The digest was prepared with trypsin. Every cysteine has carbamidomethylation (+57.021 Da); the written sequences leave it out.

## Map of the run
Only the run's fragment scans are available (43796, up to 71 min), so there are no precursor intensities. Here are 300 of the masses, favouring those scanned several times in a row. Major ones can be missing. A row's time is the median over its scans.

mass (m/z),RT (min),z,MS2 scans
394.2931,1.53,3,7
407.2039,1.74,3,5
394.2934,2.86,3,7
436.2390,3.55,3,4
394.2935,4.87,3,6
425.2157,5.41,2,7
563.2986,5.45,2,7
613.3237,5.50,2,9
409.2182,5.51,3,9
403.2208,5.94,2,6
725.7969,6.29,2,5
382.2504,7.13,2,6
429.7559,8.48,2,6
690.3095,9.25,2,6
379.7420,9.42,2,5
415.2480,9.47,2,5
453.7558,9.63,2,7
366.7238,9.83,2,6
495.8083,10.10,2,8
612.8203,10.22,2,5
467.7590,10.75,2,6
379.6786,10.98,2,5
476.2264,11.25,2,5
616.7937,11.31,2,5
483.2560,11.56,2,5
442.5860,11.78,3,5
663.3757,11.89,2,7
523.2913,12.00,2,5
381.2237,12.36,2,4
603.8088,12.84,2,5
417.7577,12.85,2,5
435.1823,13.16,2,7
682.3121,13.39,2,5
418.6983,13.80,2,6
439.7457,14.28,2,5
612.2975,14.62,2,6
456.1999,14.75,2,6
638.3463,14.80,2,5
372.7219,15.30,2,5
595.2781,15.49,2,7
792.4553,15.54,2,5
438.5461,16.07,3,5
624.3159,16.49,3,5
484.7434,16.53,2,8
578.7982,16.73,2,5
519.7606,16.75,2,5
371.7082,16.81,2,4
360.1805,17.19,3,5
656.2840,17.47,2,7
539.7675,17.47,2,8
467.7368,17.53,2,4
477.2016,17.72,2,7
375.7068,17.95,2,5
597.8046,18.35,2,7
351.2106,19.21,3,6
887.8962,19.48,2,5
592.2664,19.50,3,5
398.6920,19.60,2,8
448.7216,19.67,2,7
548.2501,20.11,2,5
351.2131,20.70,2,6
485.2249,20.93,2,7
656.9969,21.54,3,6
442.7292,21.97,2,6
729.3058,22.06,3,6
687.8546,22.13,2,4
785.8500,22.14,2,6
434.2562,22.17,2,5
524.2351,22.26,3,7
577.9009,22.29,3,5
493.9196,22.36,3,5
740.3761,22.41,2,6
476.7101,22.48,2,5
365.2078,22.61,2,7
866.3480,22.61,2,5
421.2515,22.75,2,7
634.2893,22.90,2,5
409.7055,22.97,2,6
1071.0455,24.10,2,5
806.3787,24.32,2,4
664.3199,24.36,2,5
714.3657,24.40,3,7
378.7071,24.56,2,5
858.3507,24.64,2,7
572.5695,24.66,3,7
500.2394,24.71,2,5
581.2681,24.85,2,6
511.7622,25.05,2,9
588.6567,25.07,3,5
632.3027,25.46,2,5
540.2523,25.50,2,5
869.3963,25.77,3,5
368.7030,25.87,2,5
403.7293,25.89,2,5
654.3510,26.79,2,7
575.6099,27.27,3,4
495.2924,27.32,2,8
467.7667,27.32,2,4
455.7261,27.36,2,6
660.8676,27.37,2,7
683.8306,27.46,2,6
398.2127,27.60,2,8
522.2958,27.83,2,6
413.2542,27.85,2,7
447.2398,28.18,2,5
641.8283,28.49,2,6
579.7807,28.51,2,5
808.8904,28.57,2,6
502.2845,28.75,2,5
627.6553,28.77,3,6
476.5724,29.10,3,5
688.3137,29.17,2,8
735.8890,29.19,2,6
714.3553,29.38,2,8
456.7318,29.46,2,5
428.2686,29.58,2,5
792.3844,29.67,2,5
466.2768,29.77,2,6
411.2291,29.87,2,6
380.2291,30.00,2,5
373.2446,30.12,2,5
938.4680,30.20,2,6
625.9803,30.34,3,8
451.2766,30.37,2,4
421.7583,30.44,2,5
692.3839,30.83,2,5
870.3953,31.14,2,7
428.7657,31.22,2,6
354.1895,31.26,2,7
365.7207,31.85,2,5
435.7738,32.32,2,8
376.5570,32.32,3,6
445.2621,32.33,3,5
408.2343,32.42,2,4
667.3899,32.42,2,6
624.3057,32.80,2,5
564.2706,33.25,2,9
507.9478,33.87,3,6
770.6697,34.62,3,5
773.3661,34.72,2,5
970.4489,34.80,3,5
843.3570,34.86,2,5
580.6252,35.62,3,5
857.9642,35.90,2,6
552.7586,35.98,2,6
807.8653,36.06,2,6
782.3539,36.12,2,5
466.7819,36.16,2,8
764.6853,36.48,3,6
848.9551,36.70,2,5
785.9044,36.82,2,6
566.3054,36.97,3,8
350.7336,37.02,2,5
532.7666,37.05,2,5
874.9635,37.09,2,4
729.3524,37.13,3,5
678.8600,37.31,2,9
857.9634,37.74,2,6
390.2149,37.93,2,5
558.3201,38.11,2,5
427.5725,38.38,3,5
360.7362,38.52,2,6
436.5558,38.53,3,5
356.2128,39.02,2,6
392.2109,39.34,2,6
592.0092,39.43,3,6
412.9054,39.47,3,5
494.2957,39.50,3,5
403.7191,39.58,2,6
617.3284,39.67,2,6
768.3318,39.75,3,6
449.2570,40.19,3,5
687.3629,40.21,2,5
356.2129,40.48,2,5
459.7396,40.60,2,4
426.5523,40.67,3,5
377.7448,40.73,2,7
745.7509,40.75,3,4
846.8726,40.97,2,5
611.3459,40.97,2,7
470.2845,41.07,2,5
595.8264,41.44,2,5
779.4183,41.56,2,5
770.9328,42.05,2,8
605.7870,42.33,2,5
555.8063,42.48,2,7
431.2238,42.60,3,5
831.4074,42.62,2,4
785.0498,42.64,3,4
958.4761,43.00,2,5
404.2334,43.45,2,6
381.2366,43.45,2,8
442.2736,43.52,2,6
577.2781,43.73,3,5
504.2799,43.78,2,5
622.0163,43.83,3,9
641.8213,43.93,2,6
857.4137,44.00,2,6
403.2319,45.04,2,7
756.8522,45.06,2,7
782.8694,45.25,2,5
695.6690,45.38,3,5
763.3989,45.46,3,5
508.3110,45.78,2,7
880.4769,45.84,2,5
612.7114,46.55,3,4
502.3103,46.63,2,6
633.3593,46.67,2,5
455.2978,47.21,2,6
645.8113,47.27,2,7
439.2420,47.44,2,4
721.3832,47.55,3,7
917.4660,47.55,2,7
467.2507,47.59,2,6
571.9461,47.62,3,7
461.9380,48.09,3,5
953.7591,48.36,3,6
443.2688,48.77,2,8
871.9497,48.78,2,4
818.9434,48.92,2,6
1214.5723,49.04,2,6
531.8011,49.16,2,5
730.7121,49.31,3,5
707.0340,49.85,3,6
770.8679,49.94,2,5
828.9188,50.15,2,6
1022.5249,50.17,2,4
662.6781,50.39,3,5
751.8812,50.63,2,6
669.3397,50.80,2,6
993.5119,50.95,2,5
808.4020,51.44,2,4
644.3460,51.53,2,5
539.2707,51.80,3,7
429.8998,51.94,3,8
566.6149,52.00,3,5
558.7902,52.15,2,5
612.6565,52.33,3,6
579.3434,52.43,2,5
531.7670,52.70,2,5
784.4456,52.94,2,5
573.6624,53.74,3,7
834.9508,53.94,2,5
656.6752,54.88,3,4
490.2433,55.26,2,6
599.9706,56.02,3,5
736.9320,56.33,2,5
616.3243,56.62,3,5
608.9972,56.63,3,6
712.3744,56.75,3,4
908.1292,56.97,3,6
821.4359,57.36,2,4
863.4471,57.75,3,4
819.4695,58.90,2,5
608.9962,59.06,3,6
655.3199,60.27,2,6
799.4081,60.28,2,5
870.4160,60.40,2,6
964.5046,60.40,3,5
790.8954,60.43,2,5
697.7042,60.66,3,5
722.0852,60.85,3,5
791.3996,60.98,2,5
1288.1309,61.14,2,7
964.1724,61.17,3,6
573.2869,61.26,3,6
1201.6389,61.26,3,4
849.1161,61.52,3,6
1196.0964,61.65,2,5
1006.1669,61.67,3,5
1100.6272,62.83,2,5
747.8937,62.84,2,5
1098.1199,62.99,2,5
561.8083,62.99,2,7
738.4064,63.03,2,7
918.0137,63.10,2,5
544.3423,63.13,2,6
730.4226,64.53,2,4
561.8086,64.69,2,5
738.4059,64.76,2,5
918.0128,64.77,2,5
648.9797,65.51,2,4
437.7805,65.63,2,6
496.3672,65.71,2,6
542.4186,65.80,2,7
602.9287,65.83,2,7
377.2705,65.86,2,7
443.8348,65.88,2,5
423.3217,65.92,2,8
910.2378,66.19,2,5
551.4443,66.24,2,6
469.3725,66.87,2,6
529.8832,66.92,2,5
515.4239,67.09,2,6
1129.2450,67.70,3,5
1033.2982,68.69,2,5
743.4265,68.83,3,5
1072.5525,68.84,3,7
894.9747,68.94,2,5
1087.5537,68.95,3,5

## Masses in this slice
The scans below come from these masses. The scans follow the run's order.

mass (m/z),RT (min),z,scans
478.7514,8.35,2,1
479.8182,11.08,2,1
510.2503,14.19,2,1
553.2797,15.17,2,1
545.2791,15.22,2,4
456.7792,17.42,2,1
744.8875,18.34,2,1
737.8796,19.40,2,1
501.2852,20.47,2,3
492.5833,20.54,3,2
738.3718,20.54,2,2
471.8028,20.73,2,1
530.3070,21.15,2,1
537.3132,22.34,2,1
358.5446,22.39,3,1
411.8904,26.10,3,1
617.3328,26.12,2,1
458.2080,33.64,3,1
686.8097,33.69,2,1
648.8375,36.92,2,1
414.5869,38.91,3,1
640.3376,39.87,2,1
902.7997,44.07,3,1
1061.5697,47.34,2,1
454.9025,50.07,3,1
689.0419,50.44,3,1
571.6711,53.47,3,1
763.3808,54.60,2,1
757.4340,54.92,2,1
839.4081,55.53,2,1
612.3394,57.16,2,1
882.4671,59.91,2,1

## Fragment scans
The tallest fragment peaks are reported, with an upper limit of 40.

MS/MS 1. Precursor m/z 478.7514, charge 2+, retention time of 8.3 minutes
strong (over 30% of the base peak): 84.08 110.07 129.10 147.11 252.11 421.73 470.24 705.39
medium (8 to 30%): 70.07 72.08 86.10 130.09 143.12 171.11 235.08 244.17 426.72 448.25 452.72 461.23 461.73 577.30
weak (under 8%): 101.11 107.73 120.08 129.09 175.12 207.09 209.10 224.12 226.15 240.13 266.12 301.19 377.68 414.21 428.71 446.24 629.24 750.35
Proposed peptide: NHKEFGPK (confidence 0.99)
What each peak is:
70.07 → imm. P
84.08 → imm. K-NH3
101.11 → imm. K
110.07 → imm. H
120.08 → imm. F
129.10 → y1-H2O
130.09 → y1-NH3
147.11 → y1
224.12 → a2
226.15 → y2-H2O
235.08 → b2-NH3
244.17 → y2
252.11 → b2
301.19 → y3
421.73 → y7²⁺
448.25 → y4
470.24 → prec-NH3²⁺
577.30 → y5
705.39 → y6

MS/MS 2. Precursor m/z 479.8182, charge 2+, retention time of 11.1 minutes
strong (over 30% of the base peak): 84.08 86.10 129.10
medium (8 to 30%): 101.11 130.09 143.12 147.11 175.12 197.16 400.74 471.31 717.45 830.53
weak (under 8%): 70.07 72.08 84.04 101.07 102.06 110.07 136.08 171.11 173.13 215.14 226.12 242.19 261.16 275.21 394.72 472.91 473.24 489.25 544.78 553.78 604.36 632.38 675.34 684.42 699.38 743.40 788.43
Proposed peptide: KIIETVKK (confidence 0.98)
What each peak is:
72.08 → imm. V
84.04 → imm. E-H2O
84.08 → imm. K-NH3
86.10 → imm. L/I
101.11 → a1
102.06 → imm. E
129.10 → y1-H2O
130.09 → y1-NH3
147.11 → y1
242.19 → b2
275.21 → y2
471.31 → prec-NH3²⁺
604.36 → y5
684.42 → b6
717.45 → y6
830.53 → y7

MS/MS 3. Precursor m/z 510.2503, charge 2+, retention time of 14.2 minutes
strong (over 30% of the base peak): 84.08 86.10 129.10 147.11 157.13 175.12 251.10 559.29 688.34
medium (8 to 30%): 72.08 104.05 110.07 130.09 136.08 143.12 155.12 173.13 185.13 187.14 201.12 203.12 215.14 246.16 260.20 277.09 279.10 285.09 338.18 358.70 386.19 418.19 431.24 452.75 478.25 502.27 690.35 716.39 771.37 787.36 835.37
Proposed peptide: ALM(+15.99)EGANAAR (confidence 0.99)
What each peak is:
86.10 → imm. L/I
104.05 → imm. M
157.13 → a2
175.12 → y1
185.13 → b2
246.16 → y2
386.19 → y8-CH4SO²⁺
418.19 → y8²⁺
431.24 → y4
478.25 → prec-CH4SO²⁺
502.27 → y5
559.29 → y6
688.34 → y7
771.37 → y8-CH4SO
835.37 → y8

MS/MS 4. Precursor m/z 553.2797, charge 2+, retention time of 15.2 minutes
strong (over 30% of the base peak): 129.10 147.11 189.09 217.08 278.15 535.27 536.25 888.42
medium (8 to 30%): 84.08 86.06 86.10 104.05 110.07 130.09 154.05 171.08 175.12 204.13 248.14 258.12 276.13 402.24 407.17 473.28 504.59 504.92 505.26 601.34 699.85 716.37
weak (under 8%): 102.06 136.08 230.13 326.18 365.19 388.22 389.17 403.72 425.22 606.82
Proposed peptide: no peptide assigned

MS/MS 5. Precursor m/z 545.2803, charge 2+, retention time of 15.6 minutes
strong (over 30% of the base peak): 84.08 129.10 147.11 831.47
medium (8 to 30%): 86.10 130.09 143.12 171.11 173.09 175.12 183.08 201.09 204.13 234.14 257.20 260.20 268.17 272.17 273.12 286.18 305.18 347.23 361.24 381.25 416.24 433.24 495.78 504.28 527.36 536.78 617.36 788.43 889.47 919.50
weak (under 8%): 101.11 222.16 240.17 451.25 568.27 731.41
Proposed peptide: EATGNLAQASK (confidence 0.99)
What each peak is:
84.08 → imm. K-NH3
86.10 → imm. L/I
101.11 → imm. K
129.10 → y1-H2O
130.09 → y1-NH3
147.11 → y1
173.09 → a2
183.08 → b2-H2O
201.09 → b2
234.14 → y2
273.12 → internal TGN
305.18 → y3
433.24 → y4
504.28 → y5
568.27 → b6-H2O
617.36 → y6
731.41 → y7
788.43 → y8
889.47 → y9

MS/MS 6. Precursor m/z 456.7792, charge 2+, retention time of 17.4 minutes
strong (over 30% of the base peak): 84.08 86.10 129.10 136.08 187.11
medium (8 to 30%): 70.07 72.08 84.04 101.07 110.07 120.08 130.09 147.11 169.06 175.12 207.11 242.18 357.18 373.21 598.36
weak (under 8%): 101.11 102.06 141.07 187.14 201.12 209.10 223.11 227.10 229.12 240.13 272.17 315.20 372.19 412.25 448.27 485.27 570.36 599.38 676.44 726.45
Proposed peptide: KQDILKPA (confidence 0.98)
What each peak is:
70.07 → imm. P
84.04 → imm. Q-NH3
84.08 → imm. K-NH3
86.10 → imm. L/I
101.07 → imm. Q
101.11 → a1
187.11 → y2
240.13 → b2-NH3
315.20 → y3
357.18 → internal QDI
372.19 → b3
412.25 → b7²⁺
448.27 → prec-NH3²⁺
485.27 → b4
570.36 → a5
598.36 → b5
726.45 → b6

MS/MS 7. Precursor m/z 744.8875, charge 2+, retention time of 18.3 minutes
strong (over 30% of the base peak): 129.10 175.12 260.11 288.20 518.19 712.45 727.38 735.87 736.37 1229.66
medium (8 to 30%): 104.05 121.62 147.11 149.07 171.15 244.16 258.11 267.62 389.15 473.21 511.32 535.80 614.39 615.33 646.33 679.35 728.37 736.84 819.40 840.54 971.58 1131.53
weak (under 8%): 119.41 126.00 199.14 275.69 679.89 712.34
Proposed peptide: MQEEMKPQALKR (confidence 0.95)
What each peak is:
104.05 → imm. M
175.12 → y1
258.11 → internal QE
260.11 → b2
389.15 → b3
518.19 → b4
615.33 → y10²⁺
679.35 → y11²⁺
712.45 → y6
735.87 → prec-H2O²⁺
736.37 → prec-NH3²⁺
840.54 → y7
971.58 → y8
1229.66 → y10

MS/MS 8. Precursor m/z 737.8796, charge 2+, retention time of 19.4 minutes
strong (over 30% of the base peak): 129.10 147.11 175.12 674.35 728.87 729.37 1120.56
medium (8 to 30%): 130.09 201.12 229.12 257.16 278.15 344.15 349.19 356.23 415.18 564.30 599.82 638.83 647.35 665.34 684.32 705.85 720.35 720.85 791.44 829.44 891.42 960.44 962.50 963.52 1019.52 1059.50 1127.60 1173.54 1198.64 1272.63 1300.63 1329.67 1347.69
Proposed peptide: NQNRGNPAVSYVR (confidence 0.90)
What each peak is:
175.12 → y1
257.16 → y2-NH3
684.32 → b6
728.87 → prec-H2O²⁺
729.37 → prec-NH3²⁺
791.44 → y7
962.50 → y9
1300.63 → b12

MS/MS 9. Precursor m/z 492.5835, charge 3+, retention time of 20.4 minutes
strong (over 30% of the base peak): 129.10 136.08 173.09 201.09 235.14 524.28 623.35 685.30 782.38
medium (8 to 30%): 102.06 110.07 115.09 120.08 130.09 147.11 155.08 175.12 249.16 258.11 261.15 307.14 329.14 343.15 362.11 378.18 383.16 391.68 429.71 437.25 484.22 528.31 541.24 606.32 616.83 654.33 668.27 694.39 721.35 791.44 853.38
Against scan 8, the neutral mass is about 0.98 Da heavier. Shared peaks include scan 8's y1 and y7. Moved by the same mass: scan 8's b6 to 685.30.
Proposed peptide: N(+0.98)QNRGNPAVSYVR (confidence 0.55); alternatively NQ(+0.98)NRGNPAVSYVR (confidence 0.40)
What each peak is under the best match:
136.08 → imm. Y
175.12 → y1
343.15 → b6²⁺
383.16 → b7-NH3²⁺
391.68 → b7²⁺
437.25 → y3
524.28 → y4
606.32 → y5-NH3
616.83 → y11²⁺
623.35 → y5
668.27 → b6-NH3
685.30 → b6
694.39 → y6
791.44 → y7
853.38 → b8

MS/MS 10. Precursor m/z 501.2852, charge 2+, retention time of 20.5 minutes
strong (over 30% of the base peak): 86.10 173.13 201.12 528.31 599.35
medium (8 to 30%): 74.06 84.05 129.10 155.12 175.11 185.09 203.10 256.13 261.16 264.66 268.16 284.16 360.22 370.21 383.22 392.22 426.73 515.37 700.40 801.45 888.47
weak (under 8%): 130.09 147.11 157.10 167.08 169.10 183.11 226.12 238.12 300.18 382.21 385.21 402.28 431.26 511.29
Proposed peptide: LSTTAPAVNK (confidence 0.99)
What each peak is:
74.06 → imm. T
86.10 → imm. L/I
129.10 → y1-H2O
130.09 → y1-NH3
147.11 → y1
169.10 → internal AP
173.13 → a2
175.11 → internal TT-CO
183.11 → b2-H2O
185.09 → internal TT-H2O
201.12 → b2
203.10 → internal TT
261.16 → y2
264.66 → y5²⁺
268.16 → internal PAV
284.16 → b3-H2O
300.18 → y6²⁺
360.22 → y3
382.21 → internal PAVN
385.21 → b4-H2O
392.22 → y8-H2O²⁺
431.26 → y4
511.29 → y5-NH3
528.31 → y5
599.35 → y6
700.40 → y7
801.45 → y8
888.47 → y9

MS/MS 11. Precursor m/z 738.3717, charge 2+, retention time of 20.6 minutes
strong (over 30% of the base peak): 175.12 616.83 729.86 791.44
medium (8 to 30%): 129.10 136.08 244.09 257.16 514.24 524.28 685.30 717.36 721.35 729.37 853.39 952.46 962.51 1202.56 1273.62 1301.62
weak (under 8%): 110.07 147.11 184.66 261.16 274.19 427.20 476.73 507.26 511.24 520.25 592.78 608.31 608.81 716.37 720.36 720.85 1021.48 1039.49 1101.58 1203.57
Compared with scan 8, the neutral mass is about 0.98 Da heavier. Recurring here: that scan's y1, y7 and y9. Moved by the same mass: scan 8's b6 to 685.30, b12 to 1301.62.
Proposed peptide: NQ(+0.98)NRGNPAVSYVR (confidence 0.75); alternatively N(+0.98)QNRGNPAVSYVR (confidence 0.25)
What each peak is under the best match:
136.08 → imm. Y
175.12 → y1
244.09 → b2
257.16 → y2-NH3
274.19 → y2
427.20 → b8²⁺
476.73 → b9²⁺
507.26 → y4-NH3
511.24 → b10-H2O²⁺
514.24 → b4
520.25 → b10²⁺
524.28 → y4
592.78 → b11-H2O²⁺
608.31 → y11-NH3²⁺
608.81 → y11-NH3²⁺+i
616.83 → y11²⁺
685.30 → b6
729.37 → prec-H2O²⁺
729.86 → prec-NH3²⁺
791.44 → y7
853.39 → b8
952.46 → b9
962.51 → y9
1021.48 → b10-H2O
1039.49 → b10
1101.58 → y10-NH3
1202.56 → b11
1273.62 → a12
1301.62 → b12

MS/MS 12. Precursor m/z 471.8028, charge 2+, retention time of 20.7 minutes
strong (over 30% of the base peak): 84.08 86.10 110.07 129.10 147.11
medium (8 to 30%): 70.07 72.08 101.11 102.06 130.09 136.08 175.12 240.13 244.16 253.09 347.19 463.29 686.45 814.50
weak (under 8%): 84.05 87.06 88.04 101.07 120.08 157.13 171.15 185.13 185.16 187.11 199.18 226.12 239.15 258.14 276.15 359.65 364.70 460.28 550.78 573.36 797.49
Proposed peptide: KQLLLAEK (confidence 0.99)
What each peak is:
84.05 → imm. E-H2O
84.08 → imm. K-NH3
86.10 → imm. L/I
101.07 → imm. Q
101.11 → a1
102.06 → imm. E
129.10 → y1-H2O
130.09 → y1-NH3
147.11 → y1
239.15 → b2-H2O
240.13 → b2-NH3
258.14 → y2-H2O
276.15 → y2
347.19 → y3
460.28 → y4
463.29 → prec-NH3²⁺
573.36 → y5
686.45 → y6
814.50 → y7

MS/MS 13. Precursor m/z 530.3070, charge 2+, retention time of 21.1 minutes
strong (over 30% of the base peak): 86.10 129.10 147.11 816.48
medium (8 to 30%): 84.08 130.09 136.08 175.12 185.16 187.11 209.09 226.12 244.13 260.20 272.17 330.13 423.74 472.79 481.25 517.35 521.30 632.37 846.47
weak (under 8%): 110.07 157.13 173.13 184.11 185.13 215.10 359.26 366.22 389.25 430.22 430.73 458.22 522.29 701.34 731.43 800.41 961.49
Proposed peptide: DKGTEAVVLK (confidence 0.99)
What each peak is:
84.08 → imm. K-NH3
86.10 → imm. L/I
129.10 → y1-H2O
130.09 → y1-NH3
147.11 → y1
226.12 → b2-H2O
244.13 → b2
260.20 → y2
359.26 → y3
472.79 → y9²⁺
521.30 → prec-H2O²⁺
701.34 → b7
800.41 → b8
816.48 → y8

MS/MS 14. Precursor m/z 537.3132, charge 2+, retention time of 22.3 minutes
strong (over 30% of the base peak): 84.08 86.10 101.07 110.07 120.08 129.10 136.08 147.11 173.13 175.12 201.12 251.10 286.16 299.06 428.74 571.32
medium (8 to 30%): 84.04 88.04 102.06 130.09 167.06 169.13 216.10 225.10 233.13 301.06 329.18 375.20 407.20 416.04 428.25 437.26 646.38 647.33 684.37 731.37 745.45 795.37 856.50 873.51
Proposed peptide: SLQVEKLEK (confidence 0.99)
What each peak is:
84.04 → imm. E-H2O
84.08 → imm. K-NH3
86.10 → imm. L/I
101.07 → imm. Q
102.06 → imm. E
129.10 → y1-H2O
130.09 → y1-NH3
147.11 → y1
173.13 → a2
201.12 → b2
329.18 → b3
428.25 → b4
428.74 → y7-NH3²⁺
437.26 → y7²⁺
646.38 → y5
745.45 → y6
873.51 → y7

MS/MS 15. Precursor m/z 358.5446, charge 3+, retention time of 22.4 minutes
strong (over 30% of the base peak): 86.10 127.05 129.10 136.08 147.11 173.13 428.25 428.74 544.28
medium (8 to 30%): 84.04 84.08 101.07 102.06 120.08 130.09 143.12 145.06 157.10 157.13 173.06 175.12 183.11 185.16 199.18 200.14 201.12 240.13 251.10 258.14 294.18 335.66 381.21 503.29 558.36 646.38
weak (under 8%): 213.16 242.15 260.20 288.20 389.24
The same neutral mass as scan 14, in a different charge state and at about the same time. The peaks in common include that scan's b2, b4, y1 and y5.
Proposed peptide: SLQVEKLEK (confidence 0.98)
What each peak is:
84.04 → imm. E-H2O
84.08 → imm. K-NH3
86.10 → imm. L/I
101.07 → imm. Q
102.06 → imm. E
129.10 → y1-H2O
130.09 → y1-NH3
147.11 → y1
173.13 → a2
183.11 → b2-H2O
201.12 → b2
242.15 → internal LQ
258.14 → y2-H2O
389.24 → y3
428.25 → b4
428.74 → y7-NH3²⁺
646.38 → y5

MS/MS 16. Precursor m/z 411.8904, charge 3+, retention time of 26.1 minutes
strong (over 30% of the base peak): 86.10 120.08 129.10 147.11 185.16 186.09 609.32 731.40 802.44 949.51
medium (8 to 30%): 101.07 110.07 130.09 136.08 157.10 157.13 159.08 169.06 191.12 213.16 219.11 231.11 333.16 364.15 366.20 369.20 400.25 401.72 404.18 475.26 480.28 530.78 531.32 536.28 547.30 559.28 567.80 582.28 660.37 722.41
Proposed peptide: VGQFAAEIRDK (confidence 0.99)
What each peak is:
86.10 → imm. L/I
101.07 → imm. Q
120.08 → imm. F
129.10 → a2
130.09 → y1-NH3
147.11 → y1
157.10 → b2
186.09 → internal GQ
191.12 → internal FA-CO
219.11 → internal FA
333.16 → internal GQF
366.20 → y6²⁺
401.72 → y7²⁺
475.26 → y8²⁺
530.78 → y9-NH3²⁺
531.32 → y4
559.28 → y10-NH3²⁺
567.80 → y10²⁺
660.37 → y5
731.40 → y6
802.44 → y7
949.51 → y8

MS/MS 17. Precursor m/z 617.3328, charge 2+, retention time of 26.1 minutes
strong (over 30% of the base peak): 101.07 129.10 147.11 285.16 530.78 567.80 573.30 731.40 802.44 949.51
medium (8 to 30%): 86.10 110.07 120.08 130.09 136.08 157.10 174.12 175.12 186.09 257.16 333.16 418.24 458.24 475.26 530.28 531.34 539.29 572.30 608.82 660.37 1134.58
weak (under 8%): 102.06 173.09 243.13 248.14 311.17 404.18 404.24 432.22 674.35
The same neutral mass as scan 16, at another charge and at about the same time. The peaks in common include scan 16's b2, y1, y5, y6, y7, y8, y8²⁺ and y10²⁺.
Proposed peptide: VGQFAAEIRDK (confidence 0.99)
What each peak is:
86.10 → imm. L/I
101.07 → imm. Q
102.06 → imm. E
120.08 → imm. F
129.10 → a2
130.09 → y1-NH3
147.11 → y1
157.10 → b2
186.09 → internal GQ
243.13 → internal EI
257.16 → a3
285.16 → b3
333.16 → internal GQF
418.24 → y3
432.22 → b4
475.26 → y8²⁺
530.28 → y9-H2O²⁺
530.78 → y9-NH3²⁺
539.29 → y9²⁺
567.80 → y10²⁺
608.82 → prec-NH3²⁺
660.37 → y5
731.40 → y6
802.44 → y7
949.51 → y8
1134.58 → y10

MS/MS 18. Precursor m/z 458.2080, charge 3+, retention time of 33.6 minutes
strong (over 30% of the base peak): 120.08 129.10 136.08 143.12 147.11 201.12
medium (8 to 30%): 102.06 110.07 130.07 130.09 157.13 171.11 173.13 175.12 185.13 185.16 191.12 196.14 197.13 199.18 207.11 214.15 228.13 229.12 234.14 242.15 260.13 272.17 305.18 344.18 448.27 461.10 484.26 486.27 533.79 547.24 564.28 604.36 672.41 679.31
Proposed peptide: RM(+15.99)GWFDCVASK (confidence 0.99)
What each peak is:
120.08 → imm. F
129.10 → y1-H2O
130.09 → y1-NH3
147.11 → y1
234.14 → y2
305.18 → y3
547.24 → b4
564.28 → y5
679.31 → y6

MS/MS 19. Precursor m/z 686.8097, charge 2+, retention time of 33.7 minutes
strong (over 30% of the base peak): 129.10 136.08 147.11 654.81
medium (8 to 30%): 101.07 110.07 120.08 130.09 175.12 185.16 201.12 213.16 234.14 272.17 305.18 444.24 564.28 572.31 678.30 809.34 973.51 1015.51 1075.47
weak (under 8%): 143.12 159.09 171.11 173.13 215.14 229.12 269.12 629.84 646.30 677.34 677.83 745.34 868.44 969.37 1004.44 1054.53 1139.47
Same neutral mass as scan 18, in a different charge state and at about the same time. Recurring here: scan 18's y1, y2, y3 and y5.
Proposed peptide: RM(+15.99)GWFDCVASK (confidence 0.98)
What each peak is:
120.08 → imm. F
129.10 → y1-H2O
130.09 → y1-NH3
147.11 → y1
159.09 → imm. W
234.14 → y2
305.18 → y3
564.28 → y5
654.81 → prec-CH4SO²⁺
678.30 → prec-NH3²⁺
745.34 → b6-CH4SO
809.34 → b6
969.37 → b7
1004.44 → b8-CH4SO
1075.47 → b9-CH4SO
1139.47 → b9

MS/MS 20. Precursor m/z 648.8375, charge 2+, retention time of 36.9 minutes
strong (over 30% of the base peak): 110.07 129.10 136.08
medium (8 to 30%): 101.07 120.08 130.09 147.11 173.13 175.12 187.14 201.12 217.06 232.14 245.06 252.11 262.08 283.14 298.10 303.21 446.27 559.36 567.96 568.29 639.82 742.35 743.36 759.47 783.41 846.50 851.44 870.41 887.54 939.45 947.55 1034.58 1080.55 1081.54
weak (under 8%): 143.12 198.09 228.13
Proposed peptide: M(+15.99)NSTSSIITIGR with an M+1 precursor (confidence 0.99)
What each peak is:
175.12 → y1
198.09 → b2-CH4SO
232.14 → y2
245.06 → b2-NH3
262.08 → b2
446.27 → y4
559.36 → y5
639.82 → prec-NH3²⁺
759.47 → y7
846.50 → y8
947.55 → y9
1034.58 → y10

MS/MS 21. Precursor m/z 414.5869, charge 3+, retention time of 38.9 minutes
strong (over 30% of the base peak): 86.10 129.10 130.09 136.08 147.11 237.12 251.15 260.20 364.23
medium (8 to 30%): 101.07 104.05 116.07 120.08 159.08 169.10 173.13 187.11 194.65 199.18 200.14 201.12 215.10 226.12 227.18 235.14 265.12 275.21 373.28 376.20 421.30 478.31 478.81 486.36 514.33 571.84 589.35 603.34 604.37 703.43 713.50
Proposed peptide: VDADKNLLLIK (confidence 0.99)
What each peak is:
86.10 → imm. L/I
129.10 → y1-H2O
130.09 → y1-NH3
147.11 → y1
187.11 → a2
215.10 → b2
260.20 → y2
373.28 → y3
421.30 → y7²⁺
478.81 → y8²⁺
486.36 → y4
514.33 → y9²⁺
571.84 → y10²⁺
713.50 → y6

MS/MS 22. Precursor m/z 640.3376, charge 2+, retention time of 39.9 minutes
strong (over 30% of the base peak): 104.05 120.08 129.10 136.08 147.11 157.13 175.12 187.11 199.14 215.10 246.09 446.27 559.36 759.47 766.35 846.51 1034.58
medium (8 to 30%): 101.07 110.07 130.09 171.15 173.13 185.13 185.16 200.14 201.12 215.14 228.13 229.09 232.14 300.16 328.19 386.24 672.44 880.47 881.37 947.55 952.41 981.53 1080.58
Proposed peptide: MNSTSSIITIGR (confidence 0.99)
What each peak is:
104.05 → imm. M
175.12 → y1
232.14 → y2
246.09 → b2
446.27 → y4
559.36 → y5
672.44 → y6
759.47 → y7
846.51 → y8
947.55 → y9
1034.58 → y10

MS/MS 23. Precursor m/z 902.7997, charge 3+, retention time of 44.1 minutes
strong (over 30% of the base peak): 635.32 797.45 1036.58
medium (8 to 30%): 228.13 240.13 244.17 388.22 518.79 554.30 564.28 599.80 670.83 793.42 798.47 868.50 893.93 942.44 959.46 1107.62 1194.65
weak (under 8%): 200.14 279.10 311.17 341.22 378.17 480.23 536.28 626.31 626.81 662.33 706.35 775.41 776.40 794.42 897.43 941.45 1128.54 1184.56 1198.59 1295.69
Proposed peptide: QVLSGMTGNAPAAAAATSAPAAPAGNTIPK (confidence 0.90)
What each peak is:
200.14 → a2
228.13 → b2
240.13 → internal APA
244.17 → y2
311.17 → internal APAA
341.22 → b3
518.79 → y11²⁺
554.30 → internal PAGNTI
797.45 → y8
941.45 → b10-H2O
942.44 → b10-NH3
959.46 → b10
1036.58 → y11
1107.62 → y12
1194.65 → y13
1198.59 → b13
1295.69 → y14

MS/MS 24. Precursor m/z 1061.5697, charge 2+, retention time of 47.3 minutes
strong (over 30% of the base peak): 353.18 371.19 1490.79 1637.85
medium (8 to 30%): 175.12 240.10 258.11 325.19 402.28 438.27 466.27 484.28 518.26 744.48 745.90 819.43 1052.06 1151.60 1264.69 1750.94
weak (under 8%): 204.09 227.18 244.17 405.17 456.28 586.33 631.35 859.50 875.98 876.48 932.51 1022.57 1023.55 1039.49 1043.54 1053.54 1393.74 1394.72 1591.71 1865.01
Proposed peptide: EQIIFPEIEYDKVDKVR with an M+1 precursor (confidence 0.85); alternatively EQLIFPEIEYDKVDKVR with an M+1 precursor (confidence 0.15)
What each peak is under the best match:
175.12 → y1
227.18 → internal II
240.10 → b2-H2O
258.11 → b2
353.18 → b3-H2O
371.19 → b3
402.28 → y3
456.28 → a4
466.27 → b4-H2O
484.28 → b4
631.35 → b5
744.48 → y6
745.90 → y12²⁺
819.43 → y13²⁺
859.50 → y7
875.98 → y14²⁺
876.48 → y14²⁺+i
932.51 → y15²⁺
1022.57 → y8
1052.06 → prec-H2O²⁺
1151.60 → y9
1264.69 → y10
1393.74 → y11
1490.79 → y12
1637.85 → y13
1750.94 → y14

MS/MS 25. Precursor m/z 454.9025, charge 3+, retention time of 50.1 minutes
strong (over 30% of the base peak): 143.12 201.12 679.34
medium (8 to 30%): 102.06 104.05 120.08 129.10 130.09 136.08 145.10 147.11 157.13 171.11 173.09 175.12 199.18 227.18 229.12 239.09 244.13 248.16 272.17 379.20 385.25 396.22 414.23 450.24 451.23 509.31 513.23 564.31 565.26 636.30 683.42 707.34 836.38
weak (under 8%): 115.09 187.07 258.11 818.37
Proposed peptide: GLTAAIEAADAMTK (confidence 0.99)
What each peak is:
102.06 → imm. E
104.05 → imm. M
129.10 → y1-H2O
130.09 → y1-NH3
143.12 → a2
147.11 → y1
171.11 → b2
244.13 → internal TAA
248.16 → y2
258.11 → internal AAD
379.20 → y3
396.22 → b5-H2O
414.23 → b5
450.24 → y4
509.31 → b6-H2O
565.26 → y5
636.30 → y6
707.34 → y7
818.37 → y8-H2O
836.38 → y8

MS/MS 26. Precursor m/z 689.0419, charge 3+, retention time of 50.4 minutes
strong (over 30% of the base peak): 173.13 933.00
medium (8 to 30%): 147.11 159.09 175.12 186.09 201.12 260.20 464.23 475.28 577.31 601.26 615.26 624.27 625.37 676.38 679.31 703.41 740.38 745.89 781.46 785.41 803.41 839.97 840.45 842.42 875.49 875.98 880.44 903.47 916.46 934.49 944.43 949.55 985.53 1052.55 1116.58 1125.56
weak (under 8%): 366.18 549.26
Proposed peptide: TVDALSRLEMPAGVHIDIK (confidence 0.99)
What each peak is:
147.11 → y1
173.13 → a2
201.12 → b2
260.20 → y2
366.18 → internal HID
475.28 → y9²⁺
625.37 → y5
781.46 → y7
839.97 → y15²⁺
875.49 → y16²⁺
903.47 → b17²⁺
933.00 → y17²⁺
949.55 → y9
985.53 → b9
1116.58 → b10

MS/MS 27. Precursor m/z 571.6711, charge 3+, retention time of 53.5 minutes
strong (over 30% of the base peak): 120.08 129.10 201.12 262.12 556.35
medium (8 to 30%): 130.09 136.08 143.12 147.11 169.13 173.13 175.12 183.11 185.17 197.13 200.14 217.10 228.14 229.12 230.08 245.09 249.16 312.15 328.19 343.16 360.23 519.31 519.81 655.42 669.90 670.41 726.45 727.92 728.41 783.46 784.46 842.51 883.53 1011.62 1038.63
Proposed peptide: FNIDVLKVEVPVNVK (confidence 0.99)
What each peak is:
120.08 → imm. F
129.10 → y1-H2O
130.09 → y1-NH3
147.11 → y1
169.13 → internal VP-CO
197.13 → internal VP
200.14 → internal NI-CO
201.12 → internal ID-CO
228.14 → internal NI
229.12 → internal ID
245.09 → b2-NH3
262.12 → b2
328.19 → internal IDV
343.16 → internal NID
360.23 → y3
556.35 → y5
655.42 → y6
669.90 → y12²⁺
670.41 → y12²⁺+i
726.45 → y13²⁺
783.46 → y14²⁺
784.46 → y7
883.53 → y8
1011.62 → y9

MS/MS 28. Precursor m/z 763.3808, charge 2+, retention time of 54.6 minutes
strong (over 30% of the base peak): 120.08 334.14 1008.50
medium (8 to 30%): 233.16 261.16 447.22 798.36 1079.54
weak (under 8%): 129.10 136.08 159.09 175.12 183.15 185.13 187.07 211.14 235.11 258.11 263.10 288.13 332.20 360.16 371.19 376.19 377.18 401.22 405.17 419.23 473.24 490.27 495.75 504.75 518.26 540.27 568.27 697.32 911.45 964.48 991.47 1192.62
Proposed peptide: ADFLAPLTEYTER (confidence 0.99)
What each peak is:
120.08 → imm. F
136.08 → imm. Y
175.12 → y1
183.15 → internal PL-CO
185.13 → internal LA
187.07 → b2
211.14 → internal PL
233.16 → internal FL-CO
235.11 → internal DF-CO
261.16 → internal FL
263.10 → internal DF
332.20 → internal FLA
334.14 → b3
376.19 → internal DFL
419.23 → a4
447.22 → b4
490.27 → a5
495.75 → y8-H2O²⁺
504.75 → y8²⁺
518.26 → b5
540.27 → y9²⁺
568.27 → y4
697.32 → y5
798.36 → y6
911.45 → y7
991.47 → y8-NH3
1008.50 → y8
1079.54 → y9
1192.62 → y10

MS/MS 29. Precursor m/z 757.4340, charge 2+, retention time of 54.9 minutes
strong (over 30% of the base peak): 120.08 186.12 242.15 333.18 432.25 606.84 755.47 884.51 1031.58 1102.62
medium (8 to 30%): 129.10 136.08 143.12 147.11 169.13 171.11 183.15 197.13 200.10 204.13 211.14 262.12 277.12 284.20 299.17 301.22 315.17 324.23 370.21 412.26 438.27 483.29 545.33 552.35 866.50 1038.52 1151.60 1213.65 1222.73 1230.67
Proposed peptide: LGIQAFEPILVEGK (confidence 0.90)
What each peak is:
120.08 → imm. F
129.10 → y1-H2O
143.12 → a2
147.11 → y1
171.11 → b2
183.15 → internal PI-CO
186.12 → y2-H2O
200.10 → internal QA
204.13 → y2
211.14 → internal PI
242.15 → internal IQ
277.12 → internal FE
284.20 → b3
299.17 → internal GIQ
315.17 → y3-H2O
324.23 → internal PIL
333.18 → y3
370.21 → internal GIQA
412.26 → b4
432.25 → y4
483.29 → b5
545.33 → y5
606.84 → y11-H2O²⁺
755.47 → y7
866.50 → y8-H2O
884.51 → y8
1031.58 → y9
1102.62 → y10
1213.65 → y11-NH3
1230.67 → y11

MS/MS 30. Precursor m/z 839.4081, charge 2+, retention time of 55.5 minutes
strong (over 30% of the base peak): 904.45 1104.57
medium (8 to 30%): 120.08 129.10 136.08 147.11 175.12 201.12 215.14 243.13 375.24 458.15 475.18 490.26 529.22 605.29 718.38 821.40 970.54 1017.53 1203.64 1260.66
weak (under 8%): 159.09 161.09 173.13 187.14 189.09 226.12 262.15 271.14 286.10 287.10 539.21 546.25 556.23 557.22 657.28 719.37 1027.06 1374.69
Proposed peptide: TSDNGVSIWLDDLSR (confidence 0.99)
What each peak is:
159.09 → imm. W
161.09 → a2
173.13 → internal SI-CO
175.12 → y1
189.09 → b2
201.12 → internal SI
262.15 → y2
271.14 → internal NGV
286.10 → b3-H2O
287.10 → internal DNG
375.24 → y3
458.15 → b5-NH3
475.18 → b5
490.26 → y4
556.23 → b6-H2O
557.22 → b6-NH3
605.29 → y5
718.38 → y6
904.45 → y7
1017.53 → y8
1104.57 → y9
1203.64 → y10
1260.66 → y11
1374.69 → y12

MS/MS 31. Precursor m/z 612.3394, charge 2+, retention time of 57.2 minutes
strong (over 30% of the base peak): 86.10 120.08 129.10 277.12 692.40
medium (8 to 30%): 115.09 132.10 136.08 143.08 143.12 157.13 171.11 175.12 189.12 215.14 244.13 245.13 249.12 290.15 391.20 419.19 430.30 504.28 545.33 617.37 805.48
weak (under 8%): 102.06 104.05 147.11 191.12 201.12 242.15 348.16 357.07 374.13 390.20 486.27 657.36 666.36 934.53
Proposed peptide: AAFEIFDKLGL (confidence 0.99)
What each peak is:
86.10 → imm. L/I
102.06 → imm. E
115.09 → a2
120.08 → imm. F
132.10 → y1
143.08 → b2
171.11 → y2-H2O
189.12 → y2
244.13 → internal DK
249.12 → internal FE-CO
277.12 → internal FE
290.15 → b3
348.16 → internal AFE
390.20 → internal FEI
391.20 → a4
419.19 → b4
430.30 → y4
504.28 → internal IFDK
545.33 → y5
692.40 → y6
805.48 → y7
934.53 → y8

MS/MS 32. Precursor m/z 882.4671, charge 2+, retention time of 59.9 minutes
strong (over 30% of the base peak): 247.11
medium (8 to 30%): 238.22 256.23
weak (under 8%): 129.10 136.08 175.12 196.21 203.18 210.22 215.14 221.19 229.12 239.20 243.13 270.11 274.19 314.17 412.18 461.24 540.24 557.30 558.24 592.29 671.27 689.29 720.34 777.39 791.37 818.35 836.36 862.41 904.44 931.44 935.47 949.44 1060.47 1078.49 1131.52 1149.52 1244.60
Proposed peptide: no confident match

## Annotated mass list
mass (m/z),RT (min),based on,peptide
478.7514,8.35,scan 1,NHKEFGPK
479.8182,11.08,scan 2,KIIETVKK
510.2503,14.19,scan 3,ALM(+15.99)EGANAAR
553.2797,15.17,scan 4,unknown
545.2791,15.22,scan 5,EATGNLAQASK
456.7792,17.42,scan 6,KQDILKPA
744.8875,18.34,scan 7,MQEEMKPQALKR
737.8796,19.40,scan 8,NQNRGNPAVSYVR
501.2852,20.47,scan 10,LSTTAPAVNK
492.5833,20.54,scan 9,N(+0.98)QNRGNPAVSYVR (site uncertain)
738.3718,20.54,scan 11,NQ(+0.98)NRGNPAVSYVR (site uncertain)
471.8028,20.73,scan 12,KQLLLAEK
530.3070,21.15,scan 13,DKGTEAVVLK
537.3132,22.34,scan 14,SLQVEKLEK
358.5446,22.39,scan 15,SLQVEKLEK
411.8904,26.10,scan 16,VGQFAAEIRDK
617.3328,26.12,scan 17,VGQFAAEIRDK
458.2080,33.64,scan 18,RM(+15.99)GWFDCVASK
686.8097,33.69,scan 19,RM(+15.99)GWFDCVASK
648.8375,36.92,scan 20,M(+15.99)NSTSSIITIGR with an M+1 precursor
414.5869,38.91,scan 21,VDADKNLLLIK
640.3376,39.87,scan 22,MNSTSSIITIGR
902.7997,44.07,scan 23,QVLSGMTGNAPAAAAATSAPAAPAGNTIPK
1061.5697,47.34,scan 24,EQIIFPEIEYDKVDKVR with an M+1 precursor
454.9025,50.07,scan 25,GLTAAIEAADAMTK
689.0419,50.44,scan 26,TVDALSRLEMPAGVHIDIK
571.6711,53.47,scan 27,FNIDVLKVEVPVNVK
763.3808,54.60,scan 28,ADFLAPLTEYTER
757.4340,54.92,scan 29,LGIQAFEPILVEGK
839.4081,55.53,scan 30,TSDNGVSIWLDDLSR
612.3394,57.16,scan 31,AAFEIFDKLGL
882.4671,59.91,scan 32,unknown